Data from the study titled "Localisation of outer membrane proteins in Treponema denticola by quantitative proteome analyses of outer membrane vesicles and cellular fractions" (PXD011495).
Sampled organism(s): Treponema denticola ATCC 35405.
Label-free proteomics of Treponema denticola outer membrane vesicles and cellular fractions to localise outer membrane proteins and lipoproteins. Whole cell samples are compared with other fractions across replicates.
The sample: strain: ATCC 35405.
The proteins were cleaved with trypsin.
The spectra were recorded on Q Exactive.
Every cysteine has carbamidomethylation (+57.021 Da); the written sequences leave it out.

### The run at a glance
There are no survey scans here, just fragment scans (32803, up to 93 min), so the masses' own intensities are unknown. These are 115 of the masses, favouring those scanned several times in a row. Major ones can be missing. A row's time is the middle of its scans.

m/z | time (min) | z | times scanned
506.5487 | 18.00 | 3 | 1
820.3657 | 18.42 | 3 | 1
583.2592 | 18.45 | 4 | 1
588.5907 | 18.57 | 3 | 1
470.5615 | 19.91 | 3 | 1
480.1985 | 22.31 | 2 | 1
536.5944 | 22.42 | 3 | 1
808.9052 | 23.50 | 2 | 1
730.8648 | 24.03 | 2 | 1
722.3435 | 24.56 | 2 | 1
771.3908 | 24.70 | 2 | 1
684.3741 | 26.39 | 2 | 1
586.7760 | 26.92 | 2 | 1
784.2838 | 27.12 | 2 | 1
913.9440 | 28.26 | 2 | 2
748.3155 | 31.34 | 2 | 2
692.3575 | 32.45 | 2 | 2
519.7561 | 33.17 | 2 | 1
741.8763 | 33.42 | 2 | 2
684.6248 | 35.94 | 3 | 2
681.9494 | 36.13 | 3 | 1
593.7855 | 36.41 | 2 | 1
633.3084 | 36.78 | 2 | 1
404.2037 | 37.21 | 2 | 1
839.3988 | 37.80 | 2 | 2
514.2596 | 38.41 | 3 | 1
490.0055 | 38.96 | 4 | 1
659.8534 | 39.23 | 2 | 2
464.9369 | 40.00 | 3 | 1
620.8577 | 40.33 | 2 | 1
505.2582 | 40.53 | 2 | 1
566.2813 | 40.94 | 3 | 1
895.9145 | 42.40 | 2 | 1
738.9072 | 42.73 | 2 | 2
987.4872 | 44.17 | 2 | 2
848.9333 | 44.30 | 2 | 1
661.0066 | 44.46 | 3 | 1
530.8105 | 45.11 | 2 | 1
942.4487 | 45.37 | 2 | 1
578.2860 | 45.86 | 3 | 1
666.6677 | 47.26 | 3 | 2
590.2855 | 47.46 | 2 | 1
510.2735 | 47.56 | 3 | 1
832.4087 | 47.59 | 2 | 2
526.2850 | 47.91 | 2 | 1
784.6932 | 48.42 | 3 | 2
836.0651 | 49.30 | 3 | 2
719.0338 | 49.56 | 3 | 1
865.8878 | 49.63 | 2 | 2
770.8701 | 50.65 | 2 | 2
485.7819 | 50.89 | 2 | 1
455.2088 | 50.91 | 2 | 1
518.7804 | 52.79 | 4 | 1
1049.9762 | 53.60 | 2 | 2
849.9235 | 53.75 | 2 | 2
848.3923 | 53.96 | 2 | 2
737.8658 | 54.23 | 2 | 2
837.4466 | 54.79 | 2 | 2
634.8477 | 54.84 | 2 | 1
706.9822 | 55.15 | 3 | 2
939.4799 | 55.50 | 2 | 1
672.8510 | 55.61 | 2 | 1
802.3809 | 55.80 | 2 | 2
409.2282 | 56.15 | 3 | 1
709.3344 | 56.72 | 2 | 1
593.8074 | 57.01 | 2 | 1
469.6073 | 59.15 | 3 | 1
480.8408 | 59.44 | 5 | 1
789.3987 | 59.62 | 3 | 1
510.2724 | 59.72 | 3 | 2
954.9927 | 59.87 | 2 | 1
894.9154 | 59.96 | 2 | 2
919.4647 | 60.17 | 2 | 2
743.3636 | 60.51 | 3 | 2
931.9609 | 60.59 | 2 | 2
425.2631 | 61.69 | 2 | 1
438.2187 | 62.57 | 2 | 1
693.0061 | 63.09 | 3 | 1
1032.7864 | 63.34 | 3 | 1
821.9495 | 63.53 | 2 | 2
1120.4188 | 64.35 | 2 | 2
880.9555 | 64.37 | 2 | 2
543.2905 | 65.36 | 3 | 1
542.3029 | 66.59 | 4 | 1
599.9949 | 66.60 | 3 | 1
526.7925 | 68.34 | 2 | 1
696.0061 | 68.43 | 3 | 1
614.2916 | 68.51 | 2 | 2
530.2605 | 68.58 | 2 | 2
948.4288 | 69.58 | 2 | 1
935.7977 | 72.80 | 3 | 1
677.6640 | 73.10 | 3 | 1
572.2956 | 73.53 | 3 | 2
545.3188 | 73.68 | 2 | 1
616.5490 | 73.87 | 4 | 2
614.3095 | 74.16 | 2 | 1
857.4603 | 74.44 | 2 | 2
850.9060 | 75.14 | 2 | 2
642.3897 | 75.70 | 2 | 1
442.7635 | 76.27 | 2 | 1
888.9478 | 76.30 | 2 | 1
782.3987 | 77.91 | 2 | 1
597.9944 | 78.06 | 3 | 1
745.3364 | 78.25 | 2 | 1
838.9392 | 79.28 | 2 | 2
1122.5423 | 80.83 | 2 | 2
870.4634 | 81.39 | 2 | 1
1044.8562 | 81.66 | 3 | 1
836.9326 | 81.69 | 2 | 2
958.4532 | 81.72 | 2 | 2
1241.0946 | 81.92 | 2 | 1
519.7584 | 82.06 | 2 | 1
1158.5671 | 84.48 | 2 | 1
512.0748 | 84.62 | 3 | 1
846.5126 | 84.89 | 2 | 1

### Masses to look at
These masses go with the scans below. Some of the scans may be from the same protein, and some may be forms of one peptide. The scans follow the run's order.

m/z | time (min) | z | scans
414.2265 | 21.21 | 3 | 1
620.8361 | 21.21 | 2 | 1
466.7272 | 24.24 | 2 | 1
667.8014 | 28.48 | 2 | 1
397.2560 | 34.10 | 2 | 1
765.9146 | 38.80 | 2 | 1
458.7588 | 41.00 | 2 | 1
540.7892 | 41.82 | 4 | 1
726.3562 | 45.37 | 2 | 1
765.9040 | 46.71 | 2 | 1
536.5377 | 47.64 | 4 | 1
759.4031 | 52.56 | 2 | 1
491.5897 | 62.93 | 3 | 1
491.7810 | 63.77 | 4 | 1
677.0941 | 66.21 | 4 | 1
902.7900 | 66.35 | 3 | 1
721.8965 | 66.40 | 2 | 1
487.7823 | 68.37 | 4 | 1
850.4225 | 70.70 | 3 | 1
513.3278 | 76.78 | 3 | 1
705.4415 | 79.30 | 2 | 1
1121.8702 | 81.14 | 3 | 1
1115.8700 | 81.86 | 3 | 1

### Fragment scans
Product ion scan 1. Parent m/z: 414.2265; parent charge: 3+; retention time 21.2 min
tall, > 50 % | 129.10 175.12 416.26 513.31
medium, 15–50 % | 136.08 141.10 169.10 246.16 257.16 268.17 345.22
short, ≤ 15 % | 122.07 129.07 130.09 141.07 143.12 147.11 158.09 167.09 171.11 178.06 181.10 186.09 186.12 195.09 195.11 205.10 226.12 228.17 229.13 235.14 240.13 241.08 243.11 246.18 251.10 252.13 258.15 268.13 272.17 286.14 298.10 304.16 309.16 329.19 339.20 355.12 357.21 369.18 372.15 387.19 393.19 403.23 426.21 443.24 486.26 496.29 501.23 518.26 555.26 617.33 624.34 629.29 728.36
Leading candidate: VKEEGGQPAVAR
Certainty: 0.99
Source protein: DNA-directed RNA polymerase subunit beta' (rpoC, Q73JJ8)
Matched peaks:
y1: 175.12
y2: 246.16
y3: 345.22
y4: 416.26
y5: 513.31
y5²⁺: 257.16
b2: 228.17
b3: 357.21
b4: 486.26
b7: 728.36
y1-NH3: 158.09
y2-NH3: 229.13
y5-NH3: 496.29
y6-NH3: 624.34
b3-H2O: 339.20
internal PA-CO: 141.10
internal AV-CO: 143.12
internal PA: 169.10
internal AV: 171.11
internal GQ: 186.09
internal QP: 226.12
internal KE-H2O: 240.13
internal GGQ: 243.11
internal KE: 258.15
internal PAV: 268.17
internal KEE-H2O: 369.18
internal EGGQ: 372.15
internal KEE: 387.19

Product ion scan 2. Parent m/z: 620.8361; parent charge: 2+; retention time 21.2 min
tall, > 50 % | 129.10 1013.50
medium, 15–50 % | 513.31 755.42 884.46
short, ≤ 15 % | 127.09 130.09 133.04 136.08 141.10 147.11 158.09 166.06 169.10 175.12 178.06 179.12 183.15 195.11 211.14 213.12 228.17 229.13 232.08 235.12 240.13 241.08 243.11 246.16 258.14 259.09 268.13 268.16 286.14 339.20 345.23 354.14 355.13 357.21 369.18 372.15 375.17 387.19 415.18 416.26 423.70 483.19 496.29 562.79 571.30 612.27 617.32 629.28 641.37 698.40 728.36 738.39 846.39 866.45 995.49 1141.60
Same neutral mass as scan 1, at another charge and at about the same time. The peaks in common include scan 1's b2, b3, b7, y1, y2, y3, y4 and y5.
Leading candidate: VKEEGGQPAVAR
Certainty: 0.99
Source protein: DNA-directed RNA polymerase subunit beta' (rpoC, Q73JJ8)
Matched peaks:
y1: 175.12
y2: 246.16
y3: 345.23
y4: 416.26
y5: 513.31
y6: 641.37
y7: 698.40
y8: 755.42
y9: 884.46
y10: 1013.50
y11: 1141.60
y11²⁺: 571.30
b2: 228.17
b3: 357.21
b7: 728.36
y1-NH3: 158.09
y2-NH3: 229.13
y5-NH3: 496.29
y8-NH3: 738.39
y9-H2O: 866.45
y10-H2O: 995.49
y11-NH3²⁺: 562.79
b2-NH3: 211.14
b3-H2O: 339.20
internal PA-CO: 141.10
internal PA: 169.10
internal KE-H2O: 240.13
internal EE-H2O: 241.08
internal GGQ: 243.11
internal KE: 258.14
internal EE: 259.09
internal PAV: 268.16
internal KEE-H2O: 369.18
internal EGGQ: 372.15
internal KEE: 387.19

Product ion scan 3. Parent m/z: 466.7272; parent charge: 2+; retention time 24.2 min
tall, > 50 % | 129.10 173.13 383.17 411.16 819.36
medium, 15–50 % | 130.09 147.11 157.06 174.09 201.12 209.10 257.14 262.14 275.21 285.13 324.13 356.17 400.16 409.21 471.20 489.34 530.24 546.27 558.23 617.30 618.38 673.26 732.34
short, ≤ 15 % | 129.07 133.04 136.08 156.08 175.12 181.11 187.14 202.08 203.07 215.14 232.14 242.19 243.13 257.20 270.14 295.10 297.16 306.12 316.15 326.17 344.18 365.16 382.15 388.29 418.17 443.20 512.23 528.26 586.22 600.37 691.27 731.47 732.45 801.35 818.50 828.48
Leading candidate: ISDAHFDK
Certainty: 0.99
Source protein: DNA-directed RNA polymerase subunit beta' (rpoC, Q73JJ8)
Matched peaks:
y1: 147.11
y2: 262.14
y3: 409.21
y4: 546.27
y5: 617.30
y6: 732.34
y7: 819.36
b2: 201.12
b3: 316.15
y1-H2O: 129.10
y1-NH3: 130.09
y4-H2O: 528.26
y7-H2O: 801.35
a2: 173.13
internal DAH: 324.13
internal AHF: 356.17
internal HFD: 400.16
internal SDAH: 411.16
internal DAHF: 471.20

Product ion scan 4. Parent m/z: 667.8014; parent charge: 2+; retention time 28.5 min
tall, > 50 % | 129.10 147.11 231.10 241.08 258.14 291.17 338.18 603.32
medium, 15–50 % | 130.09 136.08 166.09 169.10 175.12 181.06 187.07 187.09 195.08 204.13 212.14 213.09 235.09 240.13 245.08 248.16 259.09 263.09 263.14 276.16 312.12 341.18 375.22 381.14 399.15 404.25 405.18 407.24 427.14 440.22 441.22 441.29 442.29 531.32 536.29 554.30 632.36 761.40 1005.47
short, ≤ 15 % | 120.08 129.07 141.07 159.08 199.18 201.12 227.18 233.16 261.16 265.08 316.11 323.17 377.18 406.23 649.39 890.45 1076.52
Leading candidate: EEADEETGVVEK
Certainty: 0.99
Source protein: DNA-directed RNA polymerase subunit beta' (rpoC, Q73JJ8)
Matched peaks:
y1: 147.11
y2: 276.16
y3: 375.22
y5: 531.32
y6: 632.36
y7: 761.40
y8: 890.45
y9: 1005.47
y10: 1076.52
b2: 259.09
y1-H2O: 129.10
y1-NH3: 130.09
y2-H2O: 258.14
b2-H2O: 241.08
b3-H2O: 312.12
b4-H2O: 427.14
a2: 231.10
internal EAD: 316.11

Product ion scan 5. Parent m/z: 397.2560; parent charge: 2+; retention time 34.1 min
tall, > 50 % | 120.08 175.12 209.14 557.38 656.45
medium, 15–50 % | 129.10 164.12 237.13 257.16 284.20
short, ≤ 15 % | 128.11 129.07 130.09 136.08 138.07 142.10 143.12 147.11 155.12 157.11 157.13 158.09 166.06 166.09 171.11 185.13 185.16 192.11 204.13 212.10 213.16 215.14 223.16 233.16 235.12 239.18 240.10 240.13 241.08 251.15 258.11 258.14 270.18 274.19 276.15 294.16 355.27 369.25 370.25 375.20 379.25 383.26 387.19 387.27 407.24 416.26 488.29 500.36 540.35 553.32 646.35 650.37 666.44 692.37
Leading candidate: HVGIIVR
Certainty: 0.99
Source protein: DNA-directed RNA polymerase subunit beta' (rpoC, Q73JJ8)
Matched peaks:
y1: 175.12
y2: 274.19
y3: 387.27
y4: 500.36
y5: 557.38
y6: 656.45
b2: 237.13
b3: 294.16
b4: 407.24
y1-H2O: 157.11
y1-NH3: 158.09
y2-NH3: 257.16
y3-NH3: 370.25
y5-NH3: 540.35
b3-H2O: 276.15
a2: 209.14
a4: 379.25
internal GI-CO: 143.12
internal GI: 171.11
internal IV-CO: 185.16
internal IV: 213.16
internal VGI: 270.18
internal GII: 284.20
internal VGII: 383.26

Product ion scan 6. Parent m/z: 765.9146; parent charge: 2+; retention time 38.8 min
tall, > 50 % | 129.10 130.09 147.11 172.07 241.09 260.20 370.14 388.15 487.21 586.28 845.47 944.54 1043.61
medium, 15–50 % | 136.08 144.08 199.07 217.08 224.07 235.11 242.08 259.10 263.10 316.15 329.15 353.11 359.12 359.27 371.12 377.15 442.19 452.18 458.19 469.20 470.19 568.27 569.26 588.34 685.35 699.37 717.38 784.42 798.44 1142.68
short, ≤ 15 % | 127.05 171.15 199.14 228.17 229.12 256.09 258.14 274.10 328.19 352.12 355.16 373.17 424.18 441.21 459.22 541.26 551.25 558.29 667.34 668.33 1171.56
Leading candidate: NGSEVVVKENDVIK with an M+1 precursor
Certainty: 0.99
Source protein: DNA-directed RNA polymerase subunit beta' (rpoC, Q73JJ8)
Matched peaks:
y1: 147.11
y2: 260.20
y3: 359.27
y5: 588.34
y6: 717.38
y7: 845.47
y8: 944.54
y9: 1043.61
y10: 1142.68
b2: 172.07
b3: 259.10
b4: 388.15
b5: 487.21
b6: 586.28
b7: 685.35
b11: 1171.56
y1-H2O: 129.10
y1-NH3: 130.09
y6-H2O: 699.37
b3-H2O: 241.09
b3-NH3: 242.08
b4-H2O: 370.14
b4-NH3: 371.12
b5-H2O: 469.20
b5-NH3: 470.19
b6-H2O: 568.27
b6-NH3: 569.26
b7-H2O: 667.34
b7-NH3: 668.33
a2: 144.08
a5: 459.22
a6: 558.29
internal VV-CO: 171.15
internal SE-H2O: 199.07
internal VV: 199.14
internal SE: 217.08
internal VK: 228.17
internal EV: 229.12
internal GSE-H2O: 256.09
internal KE: 258.14
internal GSE: 274.10
internal SEV: 316.15
internal EVV: 328.19
internal NDV: 329.15
internal END: 359.12
internal GSEV: 373.17
internal ENDV: 458.19

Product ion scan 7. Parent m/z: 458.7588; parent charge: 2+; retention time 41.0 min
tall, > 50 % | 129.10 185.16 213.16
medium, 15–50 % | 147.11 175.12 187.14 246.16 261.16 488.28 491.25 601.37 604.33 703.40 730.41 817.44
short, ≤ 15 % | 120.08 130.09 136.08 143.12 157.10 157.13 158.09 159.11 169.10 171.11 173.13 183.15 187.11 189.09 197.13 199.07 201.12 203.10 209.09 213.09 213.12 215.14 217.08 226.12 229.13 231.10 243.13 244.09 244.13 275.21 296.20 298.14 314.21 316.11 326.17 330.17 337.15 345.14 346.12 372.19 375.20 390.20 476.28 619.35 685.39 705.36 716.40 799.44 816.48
Leading candidate: VSELLEAR
Certainty: 0.99
Source protein: DNA-directed RNA polymerase subunit beta' (rpoC, Q73JJ8)
Matched peaks:
y1: 175.12
y2: 246.16
y3: 375.20
y4: 488.28
y5: 601.37
y6: 730.41
y7: 817.44
b2: 187.11
y1-NH3: 158.09
y2-NH3: 229.13
y7-H2O: 799.44
b2-H2O: 169.10
b3-H2O: 298.14
a2: 159.11
internal SEL: 330.17
Likely co-fragmented peptide: VLVLTENK/2 at m/z 458.28, with y1 147.11, b2 213.16, y2 261.16, y3 390.20, y4 491.25, y5 604.33, y6 703.40

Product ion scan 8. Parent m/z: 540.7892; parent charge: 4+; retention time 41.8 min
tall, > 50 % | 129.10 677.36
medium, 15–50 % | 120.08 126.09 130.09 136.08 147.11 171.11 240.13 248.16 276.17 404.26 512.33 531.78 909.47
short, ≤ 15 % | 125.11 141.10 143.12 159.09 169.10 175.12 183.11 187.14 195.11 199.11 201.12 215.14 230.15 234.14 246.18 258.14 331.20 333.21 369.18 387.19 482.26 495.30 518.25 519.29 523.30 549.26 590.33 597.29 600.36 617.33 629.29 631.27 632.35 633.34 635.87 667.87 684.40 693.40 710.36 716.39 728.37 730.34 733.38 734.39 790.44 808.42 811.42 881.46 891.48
Leading candidate: VKEEGGQPAVARPM(+15.99)FQGITK with an M+1 precursor
Certainty: 0.90
Source protein: DNA-directed RNA polymerase subunit beta' (rpoC, Q73JJ8)
Matched peaks:
y1: 147.11
y2: 248.16
y6: 693.40
y11²⁺: 632.35
y12²⁺: 667.87
y13²⁺: 716.39
b7: 728.37
y1-H2O: 129.10
y1-NH3: 130.09
y2-H2O: 230.15
y4-NH3²⁺: 201.12
y12-CH4SO²⁺: 635.87
y13-CH4SO²⁺: 684.40
internal KEE-H2O: 369.18
internal KEE: 387.19
internal PAVAR: 495.30
F immonium: 120.08

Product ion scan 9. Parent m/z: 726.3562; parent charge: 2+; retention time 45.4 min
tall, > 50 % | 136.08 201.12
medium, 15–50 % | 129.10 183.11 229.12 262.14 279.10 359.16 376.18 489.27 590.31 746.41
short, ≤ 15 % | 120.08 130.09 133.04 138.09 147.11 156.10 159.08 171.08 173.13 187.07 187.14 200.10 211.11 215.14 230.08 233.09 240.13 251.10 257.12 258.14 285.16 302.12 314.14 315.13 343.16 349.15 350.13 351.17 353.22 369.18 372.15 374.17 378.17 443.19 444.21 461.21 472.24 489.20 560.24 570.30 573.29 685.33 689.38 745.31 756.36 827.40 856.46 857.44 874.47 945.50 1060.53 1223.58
Leading candidate: EVYDAQGVTINDK
Certainty: 0.99
Source protein: DNA-directed RNA polymerase subunit beta' (rpoC, Q73JJ8)
Matched peaks:
y1: 147.11
y2: 262.14
y3: 376.18
y4: 489.27
y5: 590.31
y6: 689.38
y7: 746.41
y8: 874.47
y9: 945.50
y10: 1060.53
y11: 1223.58
b2: 229.12
y1-H2O: 129.10
y1-NH3: 130.09
y3-NH3: 359.16
y4-NH3: 472.24
y5-NH3: 573.29
y8-H2O: 856.46
y8-NH3: 857.44
b2-H2O: 211.11
b3-H2O: 374.17
b4-H2O: 489.20
b5-H2O: 560.24
b7-H2O: 745.31
a2: 201.12
internal DA-CO: 159.08
internal DA: 187.07
internal TI-CO: 187.14
internal AQ: 200.10
internal TI: 215.14
internal ND: 230.08
internal GVT-H2O: 240.13
internal YD-CO: 251.10
internal AQG: 257.12
internal GVT: 258.14
internal YD: 279.10
internal QGV: 285.16
internal DAQ: 315.13
internal IND: 343.16
internal YDA: 350.13
internal DAQG: 372.15
internal VYD: 378.17
internal TIND: 444.21
Y immonium: 136.08

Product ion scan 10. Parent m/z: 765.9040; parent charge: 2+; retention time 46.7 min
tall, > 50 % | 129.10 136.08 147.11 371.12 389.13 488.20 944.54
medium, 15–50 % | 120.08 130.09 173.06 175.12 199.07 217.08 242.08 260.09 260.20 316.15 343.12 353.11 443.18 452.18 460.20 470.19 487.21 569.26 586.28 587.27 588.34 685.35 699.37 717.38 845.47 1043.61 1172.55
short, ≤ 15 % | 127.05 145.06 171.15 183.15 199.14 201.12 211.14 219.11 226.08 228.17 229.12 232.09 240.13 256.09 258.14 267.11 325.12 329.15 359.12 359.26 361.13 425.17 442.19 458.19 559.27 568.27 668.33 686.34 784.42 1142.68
Leading candidate: N(+0.98)GSEVVVKENDVIK
Certainty: 0.99
Source protein: DNA-directed RNA polymerase subunit beta' (rpoC, Q73JJ8)
Matched peaks:
y1: 147.11
y2: 260.20
y3: 359.26
y5: 588.34
y6: 717.38
y7: 845.47
y8: 944.54
y9: 1043.61
y10: 1142.68
b2: 173.06
b3: 260.09
b4: 389.13
b5: 488.20
b6: 587.27
b7: 686.34
b11: 1172.55
y1-H2O: 129.10
y1-NH3: 130.09
y6-H2O: 699.37
b3-H2O: 242.08
b4-H2O: 371.12
b5-H2O: 470.19
b6-H2O: 569.26
b7-H2O: 668.33
a2: 145.06
a3: 232.09
a4: 361.13
a5: 460.20
a6: 559.27
internal VV-CO: 171.15
internal SE-H2O: 199.07
internal VV: 199.14
internal EV-CO: 201.12
internal SE: 217.08
internal VK: 228.17
internal EV: 229.12
internal KE-H2O: 240.13
internal KE: 258.14
internal SEV: 316.15
internal NDV: 329.15
internal END: 359.12
internal ENDV: 458.19
internal KEND: 487.21

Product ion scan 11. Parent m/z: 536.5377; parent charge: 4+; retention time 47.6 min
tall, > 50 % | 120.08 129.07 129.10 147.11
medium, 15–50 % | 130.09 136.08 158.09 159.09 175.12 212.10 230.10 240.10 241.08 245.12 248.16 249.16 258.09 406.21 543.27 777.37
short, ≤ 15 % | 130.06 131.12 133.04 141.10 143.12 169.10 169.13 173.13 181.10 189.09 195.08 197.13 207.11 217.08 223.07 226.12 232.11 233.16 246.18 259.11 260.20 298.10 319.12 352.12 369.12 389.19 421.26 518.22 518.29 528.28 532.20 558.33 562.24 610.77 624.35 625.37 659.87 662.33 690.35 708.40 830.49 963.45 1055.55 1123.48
Leading candidate: VKEEGGQPAVARPMFQGITK
Certainty: 0.85
Source protein: DNA-directed RNA polymerase subunit beta' (rpoC, Q73JJ8)
Matched peaks:
y1: 147.11
y2: 248.16
y11²⁺: 624.35
y12²⁺: 659.87
y13²⁺: 708.40
b5: 543.27
y1-H2O: 129.10
y1-NH3: 130.09
F immonium: 120.08

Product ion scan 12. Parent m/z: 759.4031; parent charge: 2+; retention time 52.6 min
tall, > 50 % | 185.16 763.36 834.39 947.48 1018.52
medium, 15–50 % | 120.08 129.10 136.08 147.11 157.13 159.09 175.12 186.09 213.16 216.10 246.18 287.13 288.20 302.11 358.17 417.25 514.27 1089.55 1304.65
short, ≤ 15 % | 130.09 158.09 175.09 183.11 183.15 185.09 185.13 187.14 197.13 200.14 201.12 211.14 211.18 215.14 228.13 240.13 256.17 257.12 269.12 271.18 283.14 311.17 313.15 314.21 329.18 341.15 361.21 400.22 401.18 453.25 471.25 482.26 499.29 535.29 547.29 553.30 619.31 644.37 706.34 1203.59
Leading candidate: VLTNAAIAGSSDELR with an M+1 precursor
Certainty: 0.99
Source protein: DNA-directed RNA polymerase subunit beta' (rpoC, Q73JJ8)
Matched peaks:
y1: 175.12
y2: 288.20
y3: 417.25
y5: 619.31
y6: 706.34
y7: 763.36
y8: 834.39
y9: 947.48
y10: 1018.52
y11: 1089.55
y12: 1203.59
y13: 1304.65
b2: 213.16
b3: 314.21
b5: 499.29
y1-NH3: 158.09
y2-NH3: 271.18
y3-NH3: 400.22
y4-H2O: 514.27
b5-NH3: 482.26
b6-NH3: 553.30
a2: 185.16
internal AI-CO: 157.13
internal AI: 185.13
internal NA: 186.09
internal LT-CO: 187.14
internal LT-H2O: 197.13
internal LT: 215.14
internal TN: 216.10
internal AAI: 256.17
internal NAA: 257.12
internal TNA-H2O: 269.12
internal TNA: 287.13
internal LTN-H2O: 311.17
internal LTN: 329.18
internal TNAA: 358.17

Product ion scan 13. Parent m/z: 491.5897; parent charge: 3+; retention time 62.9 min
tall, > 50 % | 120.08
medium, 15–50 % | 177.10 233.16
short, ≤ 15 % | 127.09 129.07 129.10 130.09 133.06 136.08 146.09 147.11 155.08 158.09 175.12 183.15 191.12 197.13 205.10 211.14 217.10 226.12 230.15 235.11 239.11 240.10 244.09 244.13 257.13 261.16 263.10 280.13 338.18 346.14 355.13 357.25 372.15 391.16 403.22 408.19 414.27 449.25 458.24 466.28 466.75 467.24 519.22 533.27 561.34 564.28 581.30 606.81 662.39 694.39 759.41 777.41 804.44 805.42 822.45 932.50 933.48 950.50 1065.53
Leading candidate: FIFDQQIDKYR
Certainty: 0.99
Source protein: DNA-directed RNA polymerase subunit beta' (rpoC, Q73JJ8)
Matched peaks:
y1: 175.12
y2: 338.18
y3: 466.28
y4: 581.30
y5: 694.39
y6: 822.45
y7: 950.50
y8: 1065.53
y8²⁺: 533.27
y9²⁺: 606.81
b2: 261.16
y1-NH3: 158.09
y3-NH3: 449.25
y4-NH3: 564.28
y6-H2O: 804.44
y6-NH3: 805.42
y6-NH3²⁺: 403.22
y7-H2O: 932.50
y7-NH3: 933.48
y7-H2O²⁺: 466.75
a2: 233.16
internal FD-CO: 235.11
internal DQ: 244.09
internal DK: 244.13
internal QQ: 257.13
internal FD: 263.10
internal DQQ: 372.15
internal FDQ: 391.16
internal FDQQ: 519.22
F immonium: 120.08
Y immonium: 136.08

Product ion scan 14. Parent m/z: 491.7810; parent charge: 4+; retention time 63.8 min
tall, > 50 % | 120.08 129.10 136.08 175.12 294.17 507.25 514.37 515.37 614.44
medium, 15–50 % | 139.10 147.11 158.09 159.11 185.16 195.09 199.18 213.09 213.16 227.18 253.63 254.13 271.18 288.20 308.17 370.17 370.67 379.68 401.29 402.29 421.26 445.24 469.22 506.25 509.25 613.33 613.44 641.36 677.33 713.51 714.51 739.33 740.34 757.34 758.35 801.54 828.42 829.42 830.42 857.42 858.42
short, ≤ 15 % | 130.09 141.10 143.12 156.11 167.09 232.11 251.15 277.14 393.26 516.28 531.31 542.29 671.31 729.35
Leading candidate: GLKENVIIGHLIPAGTGM(+15.99)K
Certainty: 0.90
Source protein: DNA-directed RNA polymerase subunit beta' (rpoC, Q73JJ8)
Matched peaks:
y1: 147.11
y7: 677.33
b5: 542.29
b6: 641.36
b10²⁺: 531.31
y1-H2O: 129.10
y1-NH3: 130.09
y5-CH4SO: 445.24
y6-CH4SO: 516.28
y7-CH4SO: 613.33
b3-H2O²⁺: 141.10
a2: 143.12

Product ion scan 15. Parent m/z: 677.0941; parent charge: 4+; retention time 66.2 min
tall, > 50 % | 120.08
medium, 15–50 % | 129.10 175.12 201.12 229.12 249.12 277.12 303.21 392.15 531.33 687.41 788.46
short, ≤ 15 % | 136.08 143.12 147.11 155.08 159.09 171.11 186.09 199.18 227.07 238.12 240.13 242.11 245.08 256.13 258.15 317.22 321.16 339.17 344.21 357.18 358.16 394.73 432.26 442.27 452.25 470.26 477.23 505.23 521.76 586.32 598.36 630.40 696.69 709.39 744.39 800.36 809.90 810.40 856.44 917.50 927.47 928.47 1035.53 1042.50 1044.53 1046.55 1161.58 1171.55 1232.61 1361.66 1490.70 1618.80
Leading candidate: FEDILPGTTLKEEADEETGVVEKR
Certainty: 0.99
Source protein: DNA-directed RNA polymerase subunit beta' (rpoC, Q73JJ8)
Matched peaks:
y1: 175.12
y2: 303.21
y3: 432.26
y4: 531.33
y5: 630.40
y6: 687.41
y6²⁺: 344.21
y7: 788.46
y7²⁺: 394.73
y8: 917.50
y9: 1046.55
y10: 1161.58
y11: 1232.61
y12: 1361.66
y13: 1490.70
y14: 1618.80
y14²⁺: 809.90
y19²⁺: 1044.53
y19³⁺: 696.69
b2: 277.12
b3: 392.15
b4: 505.23
y19-H2O²⁺: 1035.53
a2: 249.12
a4: 477.23
internal PG: 155.08
internal DI-CO: 201.12
internal ED-H2O: 227.07
internal DI: 229.12
internal PGT-H2O: 238.12
internal KE-H2O: 240.13
internal ED: 245.08
internal PGT: 256.13
internal KE: 258.15
internal PGTT: 357.18
internal EDI: 358.16
internal PGTTL: 470.26
internal PGTTLK: 598.36
F immonium: 120.08
y14²⁺ iso1: 810.40

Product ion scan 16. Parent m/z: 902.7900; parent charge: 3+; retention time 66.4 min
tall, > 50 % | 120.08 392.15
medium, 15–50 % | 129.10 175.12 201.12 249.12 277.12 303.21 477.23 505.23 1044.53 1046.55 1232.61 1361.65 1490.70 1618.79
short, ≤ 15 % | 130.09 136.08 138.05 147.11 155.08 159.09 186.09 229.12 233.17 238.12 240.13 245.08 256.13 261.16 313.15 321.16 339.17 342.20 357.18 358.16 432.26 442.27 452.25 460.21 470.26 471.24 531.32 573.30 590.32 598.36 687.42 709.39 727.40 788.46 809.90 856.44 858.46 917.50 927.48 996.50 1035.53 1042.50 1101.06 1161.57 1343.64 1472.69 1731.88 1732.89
Leading candidate: FEDILPGTTLKEEADEETGVVEKR with an M+1 precursor
Certainty: 0.99
Source protein: DNA-directed RNA polymerase subunit beta' (rpoC, Q73JJ8)
Matched peaks:
y1: 175.12
y2: 303.21
y3: 432.26
y4: 531.32
y6: 687.42
y7: 788.46
y8: 917.50
y9: 1046.55
y10: 1161.57
y11: 1232.61
y12: 1361.65
y13: 1490.70
y14: 1618.79
y14²⁺: 809.90
y15: 1731.88
y19²⁺: 1044.53
y20²⁺: 1101.06
b2: 277.12
b3: 392.15
b4: 505.23
y12-H2O: 1343.64
y13-H2O: 1472.69
y19-H2O²⁺: 1035.53
a2: 249.12
a4: 477.23
internal PG: 155.08
internal DI-CO: 201.12
internal DI: 229.12
internal PGT-H2O: 238.12
internal ED: 245.08
internal PGT: 256.13
internal DIL: 342.20
internal PGTT: 357.18
internal EDI: 358.16
internal PGTTL: 470.26
internal EDIL: 471.24
internal PGTTLK: 598.36
F immonium: 120.08
y15 iso1: 1732.89

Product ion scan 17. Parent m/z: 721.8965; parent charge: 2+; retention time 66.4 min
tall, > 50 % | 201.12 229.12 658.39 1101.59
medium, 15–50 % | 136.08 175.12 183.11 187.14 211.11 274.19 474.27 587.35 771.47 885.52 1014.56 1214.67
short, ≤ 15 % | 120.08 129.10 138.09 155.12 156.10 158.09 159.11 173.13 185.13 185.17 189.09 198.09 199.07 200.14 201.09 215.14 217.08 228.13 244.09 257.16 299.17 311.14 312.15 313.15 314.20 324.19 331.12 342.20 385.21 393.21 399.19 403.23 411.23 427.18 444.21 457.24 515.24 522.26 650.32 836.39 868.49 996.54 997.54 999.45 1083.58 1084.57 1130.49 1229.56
Leading candidate: EVLSENIAIAEVR
Certainty: 0.99
Source protein: DNA-directed RNA polymerase subunit beta' (rpoC, Q73JJ8)
Matched peaks:
y1: 175.12
y2: 274.19
y3: 403.23
y4: 474.27
y5: 587.35
y6: 658.39
y7: 771.47
y8: 885.52
y9: 1014.56
y10: 1101.59
y11: 1214.67
b2: 229.12
b3: 342.20
y1-NH3: 158.09
y2-NH3: 257.16
y4-NH3: 457.24
y8-NH3: 868.49
y9-H2O: 996.54
y9-NH3: 997.54
y10-H2O: 1083.58
y10-NH3: 1084.57
b2-H2O: 211.11
b3-H2O: 324.19
b4-H2O: 411.23
a2: 201.12
a3: 314.20
internal IA: 185.13
internal SE-CO: 189.09
internal SE-H2O: 199.07
internal NI-CO: 200.14
internal AE: 201.09
internal SE: 217.08
internal NI: 228.13
internal EN: 244.09
internal NIA: 299.17
internal SEN: 331.12
internal AIAE: 385.21
internal LSEN: 444.21

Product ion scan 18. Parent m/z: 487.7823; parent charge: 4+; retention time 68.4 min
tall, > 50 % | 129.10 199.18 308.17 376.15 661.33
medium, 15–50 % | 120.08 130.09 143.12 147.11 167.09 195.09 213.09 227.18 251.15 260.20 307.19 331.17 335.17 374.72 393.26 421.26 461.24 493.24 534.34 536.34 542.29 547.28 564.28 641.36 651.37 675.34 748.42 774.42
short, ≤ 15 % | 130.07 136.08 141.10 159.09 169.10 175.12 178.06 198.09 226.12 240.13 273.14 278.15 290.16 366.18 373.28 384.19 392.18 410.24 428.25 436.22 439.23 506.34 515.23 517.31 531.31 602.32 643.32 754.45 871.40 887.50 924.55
Compared with scan 14, the neutral mass is about 15.99 Da lighter. Shared peaks include scan 14's b5, b6, b10²⁺ and y1. Shifted by that mass: that scan's y7 to 661.33.
Leading candidate: GLKENVIIGHLIPAGTGMK
Certainty: 0.99
Source protein: DNA-directed RNA polymerase subunit beta' (rpoC, Q73JJ8)
Matched peaks:
y1: 147.11
y2: 278.15
y3: 335.17
y4: 436.22
y5: 493.24
y6: 564.28
y7: 661.33
y7²⁺: 331.17
y8: 774.42
y9: 887.50
b4: 428.25
b5: 542.29
b6: 641.36
b7: 754.45
b9: 924.55
b10²⁺: 531.31
y1-H2O: 129.10
y1-NH3: 130.09
y7-H2O: 643.32
b3-H2O²⁺: 141.10
b4-H2O: 410.24
a2: 143.12
internal PAG: 226.12
internal IGH: 308.17
internal PAGTG: 384.19
internal IIGH: 421.26
internal PAGTGM: 515.23
Likely co-fragmented peptide: LLPDYLIK/2 at m/z 487.80, with b2 227.18, y2 260.20, y3 373.28, y4 536.34, b5 602.32, y5 651.37, y6 748.42

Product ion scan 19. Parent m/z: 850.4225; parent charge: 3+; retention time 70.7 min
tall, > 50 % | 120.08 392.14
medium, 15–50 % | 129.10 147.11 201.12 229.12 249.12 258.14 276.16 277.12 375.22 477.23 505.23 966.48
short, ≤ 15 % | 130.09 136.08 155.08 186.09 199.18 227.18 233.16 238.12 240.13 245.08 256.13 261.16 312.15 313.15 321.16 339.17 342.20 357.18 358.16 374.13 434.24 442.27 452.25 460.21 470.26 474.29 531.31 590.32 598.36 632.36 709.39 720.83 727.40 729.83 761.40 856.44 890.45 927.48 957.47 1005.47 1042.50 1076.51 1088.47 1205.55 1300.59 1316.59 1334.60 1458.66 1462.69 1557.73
Against scan 15, this peptide measures about 156.10 Da lighter. Recurring here: that scan's b2, b3 and b4. Moved by the same mass: scan 15's y2 to 147.11 (y1 here), y3 to 276.16 (y2 here), y4 to 375.22 (y3 here), y5 to 474.29 (y4 here), y6 to 531.31 (y5 here).
Leading candidate: FEDILPGTTLKEEADEETGVVEK
Certainty: 0.99
Source protein: DNA-directed RNA polymerase subunit beta' (rpoC, Q73JJ8)
Matched peaks:
y1: 147.11
y2: 276.16
y3: 375.22
y4: 474.29
y5: 531.31
y6: 632.36
y7: 761.40
y8: 890.45
y9: 1005.47
y10: 1076.51
y11: 1205.55
y12: 1334.60
y13: 1462.69
y18²⁺: 966.48
b2: 277.12
b3: 392.14
b4: 505.23
y1-H2O: 129.10
y1-NH3: 130.09
y2-H2O: 258.14
y12-H2O: 1316.59
y18-H2O²⁺: 957.47
b3-H2O: 374.13
a2: 249.12
a4: 477.23
internal PG: 155.08
internal IL-CO: 199.18
internal DI-CO: 201.12
internal IL: 227.18
internal DI: 229.12
internal PGT-H2O: 238.12
internal ED: 245.08
internal PGT: 256.13
internal DIL: 342.20
internal PGTT: 357.18
internal EDI: 358.16
internal PGTTL: 470.26
internal PGTTLK: 598.36
F immonium: 120.08

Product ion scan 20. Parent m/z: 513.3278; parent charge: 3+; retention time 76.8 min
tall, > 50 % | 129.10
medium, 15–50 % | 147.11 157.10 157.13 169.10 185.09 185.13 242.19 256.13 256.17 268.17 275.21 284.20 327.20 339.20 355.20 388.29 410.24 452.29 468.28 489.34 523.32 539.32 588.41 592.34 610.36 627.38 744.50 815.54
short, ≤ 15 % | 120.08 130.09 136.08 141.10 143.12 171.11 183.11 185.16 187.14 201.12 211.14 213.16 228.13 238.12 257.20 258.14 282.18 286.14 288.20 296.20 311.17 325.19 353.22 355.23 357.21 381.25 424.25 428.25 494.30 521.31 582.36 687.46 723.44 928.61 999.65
Leading candidate: SPAVLAAIAGVVTIKK
Certainty: 0.98
Source protein: DNA-directed RNA polymerase subunit beta' (rpoC, Q73JJ8)
Matched peaks:
y1: 147.11
y2: 275.21
y3: 388.29
y4: 489.34
y5: 588.41
y7: 744.50
y8: 815.54
y9: 928.61
y10: 999.65
b2: 185.09
b3: 256.13
b4: 355.20
b5: 468.28
b6: 539.32
b7: 610.36
b8: 723.44
y1-H2O: 129.10
y1-NH3: 130.09
y2-H2O: 257.20
b3-H2O: 238.12
b6-H2O: 521.31
b7-H2O: 592.34
a2: 157.10
a3: 228.13
a4: 327.20
a7: 582.36
internal PA-CO: 141.10
internal AV-CO: 143.12
internal LA-CO: 157.13
internal PA: 169.10
internal AV: 171.11
internal VT-H2O: 183.11
internal LA: 185.13
internal VL-CO: 185.16
internal VT: 201.12
internal VL: 213.16
internal IK: 242.19
internal LAA: 256.17
internal PAV: 268.17
internal AVL: 284.20
internal AVLA: 355.23
internal GVVT: 357.21
internal PAVL: 381.25
internal PAVLA: 452.29
internal PAVLAA: 523.32

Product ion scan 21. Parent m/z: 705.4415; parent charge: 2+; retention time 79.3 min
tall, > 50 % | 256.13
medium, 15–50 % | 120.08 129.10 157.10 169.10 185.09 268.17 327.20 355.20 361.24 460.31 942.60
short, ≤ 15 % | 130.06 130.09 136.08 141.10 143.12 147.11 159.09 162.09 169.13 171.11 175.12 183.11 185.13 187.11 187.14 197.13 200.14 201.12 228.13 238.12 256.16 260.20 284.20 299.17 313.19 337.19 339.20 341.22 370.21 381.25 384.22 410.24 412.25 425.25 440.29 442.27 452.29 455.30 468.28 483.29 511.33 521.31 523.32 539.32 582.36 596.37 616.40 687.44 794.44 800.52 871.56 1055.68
Compared with scan 20, this peptide measures about 128.09 Da lighter. Shared peaks include scan 20's b2, b3, b4, b6 and y1. Moved by the same mass: that scan's y3 to 260.20 (y2 here), y4 to 361.24 (y3 here), y5 to 460.31 (y4 here), y7 to 616.40 (y6 here), y8 to 687.44 (y7 here).
Leading candidate: SPAVLAAIAGVVTIK
Certainty: 0.99
Source protein: DNA-directed RNA polymerase subunit beta' (rpoC, Q73JJ8)
Matched peaks:
y1: 147.11
y2: 260.20
y3: 361.24
y4: 460.31
y6: 616.40
y7: 687.44
y8: 800.52
y9: 871.56
y10: 942.60
y11: 1055.68
b2: 185.09
b3: 256.13
b4: 355.20
b6: 539.32
y1-H2O: 129.10
y1-NH3: 130.09
b3-H2O: 238.12
b4-H2O: 337.19
b6-H2O: 521.31
a2: 157.10
a3: 228.13
a4: 327.20
internal PA-CO: 141.10
internal AV-CO: 143.12
internal PA: 169.10
internal AV: 171.11
internal VT-H2O: 183.11
internal LA: 185.13
internal VT: 201.12
internal LAA: 256.16
internal PAV: 268.17
internal AVL: 284.20
internal AIAG: 313.19
internal IAGV: 341.22
internal PAVLA: 452.29
internal PAVLAA: 523.32

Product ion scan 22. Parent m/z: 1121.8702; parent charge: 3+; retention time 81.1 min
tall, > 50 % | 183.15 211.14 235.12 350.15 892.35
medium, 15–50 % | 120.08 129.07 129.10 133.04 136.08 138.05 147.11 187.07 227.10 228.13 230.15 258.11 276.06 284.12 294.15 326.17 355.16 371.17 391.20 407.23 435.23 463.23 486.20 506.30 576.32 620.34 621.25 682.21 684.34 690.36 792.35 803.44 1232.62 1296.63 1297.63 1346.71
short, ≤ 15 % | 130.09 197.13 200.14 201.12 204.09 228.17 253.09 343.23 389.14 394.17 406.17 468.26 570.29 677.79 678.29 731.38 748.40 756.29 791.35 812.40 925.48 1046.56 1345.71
Leading candidate: AGEPLCDGSFDPHDILNILGENALQNYLM(+15.99)K with an M+3 precursor
Certainty: 0.85
Source protein: DNA-directed RNA polymerase subunit beta' (rpoC, Q73JJ8)
Matched peaks:
y1: 147.11
y2: 294.15
y3: 407.23
y4: 570.29
y5: 684.34
y6: 812.40
y7: 925.48
y11: 1296.63
b2: 129.07
b3: 258.11
b4: 355.16
y1-H2O: 129.10
y1-NH3: 130.09
y2-CH4SO: 230.15
y3-CH4SO: 343.23
y4-CH4SO: 506.30
y5-CH4SO: 620.34
y6-CH4SO: 748.40
y9-CH4SO: 1046.56
y11-CH4SO: 1232.62
y12-CH4SO: 1345.71
F immonium: 120.08
C(cam) immonium: 133.04
Y immonium: 136.08
y11 iso1: 1297.63
y12-CH4SO iso1: 1346.71

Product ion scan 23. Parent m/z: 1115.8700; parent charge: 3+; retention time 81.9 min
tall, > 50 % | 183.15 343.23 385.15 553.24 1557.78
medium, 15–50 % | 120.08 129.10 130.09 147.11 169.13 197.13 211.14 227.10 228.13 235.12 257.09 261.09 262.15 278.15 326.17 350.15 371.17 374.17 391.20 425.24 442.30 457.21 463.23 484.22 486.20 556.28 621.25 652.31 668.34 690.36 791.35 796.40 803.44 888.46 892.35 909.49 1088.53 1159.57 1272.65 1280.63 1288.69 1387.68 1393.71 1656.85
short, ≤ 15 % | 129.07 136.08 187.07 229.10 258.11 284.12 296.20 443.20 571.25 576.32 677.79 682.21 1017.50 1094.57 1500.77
Leading candidate: AGEPLCDGSFDPHDILNILGENALQNYLMK with an M+1 precursor
Certainty: 0.90
Source protein: DNA-directed RNA polymerase subunit beta' (rpoC, Q73JJ8)
Matched peaks:
y1: 147.11
y2: 278.15
y5: 668.34
y6: 796.40
y7: 909.49
y9: 1094.57
y11: 1280.63
y12: 1393.71
b2: 129.07
b3: 258.11
y1-H2O: 129.10
y1-NH3: 130.09
F immonium: 120.08
Y immonium: 136.08

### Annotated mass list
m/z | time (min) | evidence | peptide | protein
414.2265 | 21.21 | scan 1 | VKEEGGQPAVAR | rpoC
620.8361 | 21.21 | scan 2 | VKEEGGQPAVAR | rpoC
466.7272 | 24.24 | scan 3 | ISDAHFDK | rpoC
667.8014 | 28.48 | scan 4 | EEADEETGVVEK | rpoC
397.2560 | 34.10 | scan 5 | HVGIIVR | rpoC
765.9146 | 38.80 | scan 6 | NGSEVVVKENDVIK with an M+1 precursor | rpoC
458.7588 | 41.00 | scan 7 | VSELLEAR | rpoC
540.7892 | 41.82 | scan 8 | VKEEGGQPAVARPM(+15.99)FQGITK with an M+1 precursor | rpoC
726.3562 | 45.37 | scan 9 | EVYDAQGVTINDK | rpoC
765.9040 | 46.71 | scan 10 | N(+0.98)GSEVVVKENDVIK | rpoC
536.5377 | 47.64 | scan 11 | VKEEGGQPAVARPMFQGITK | rpoC
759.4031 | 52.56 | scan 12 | VLTNAAIAGSSDELR with an M+1 precursor | rpoC
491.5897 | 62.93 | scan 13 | FIFDQQIDKYR | rpoC
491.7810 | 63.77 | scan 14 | GLKENVIIGHLIPAGTGM(+15.99)K | rpoC
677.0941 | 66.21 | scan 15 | FEDILPGTTLKEEADEETGVVEKR | rpoC
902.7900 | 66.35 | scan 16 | FEDILPGTTLKEEADEETGVVEKR with an M+1 precursor | rpoC
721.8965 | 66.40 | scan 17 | EVLSENIAIAEVR | rpoC
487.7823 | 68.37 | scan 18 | GLKENVIIGHLIPAGTGMK | rpoC
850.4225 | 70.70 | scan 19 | FEDILPGTTLKEEADEETGVVEK | rpoC
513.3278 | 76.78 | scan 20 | SPAVLAAIAGVVTIKK | rpoC
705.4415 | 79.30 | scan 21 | SPAVLAAIAGVVTIK | rpoC
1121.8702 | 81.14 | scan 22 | AGEPLCDGSFDPHDILNILGENALQNYLM(+15.99)K with an M+3 precursor | rpoC
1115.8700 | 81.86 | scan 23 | AGEPLCDGSFDPHDILNILGENALQNYLMK with an M+1 precursor | rpoC

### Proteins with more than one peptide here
- Scans 1, 2, 3, 4, 5, 6, 7, 8, 9, 10, 11, 12, 13, 14, 15, 16, 17, 18, 19, 20, 21, 22 and 23: 17 peptides of DNA-directed RNA polymerase subunit beta' (rpoC, Q73JJ8). These scans cover residues 990-1002, 1019-1032, 1057-1088, 1150-1157, 1161-1176, 1215-1244, 1248-1267, 1283-1293, 1301-1320 and 1340-1373 of its 1424 residues.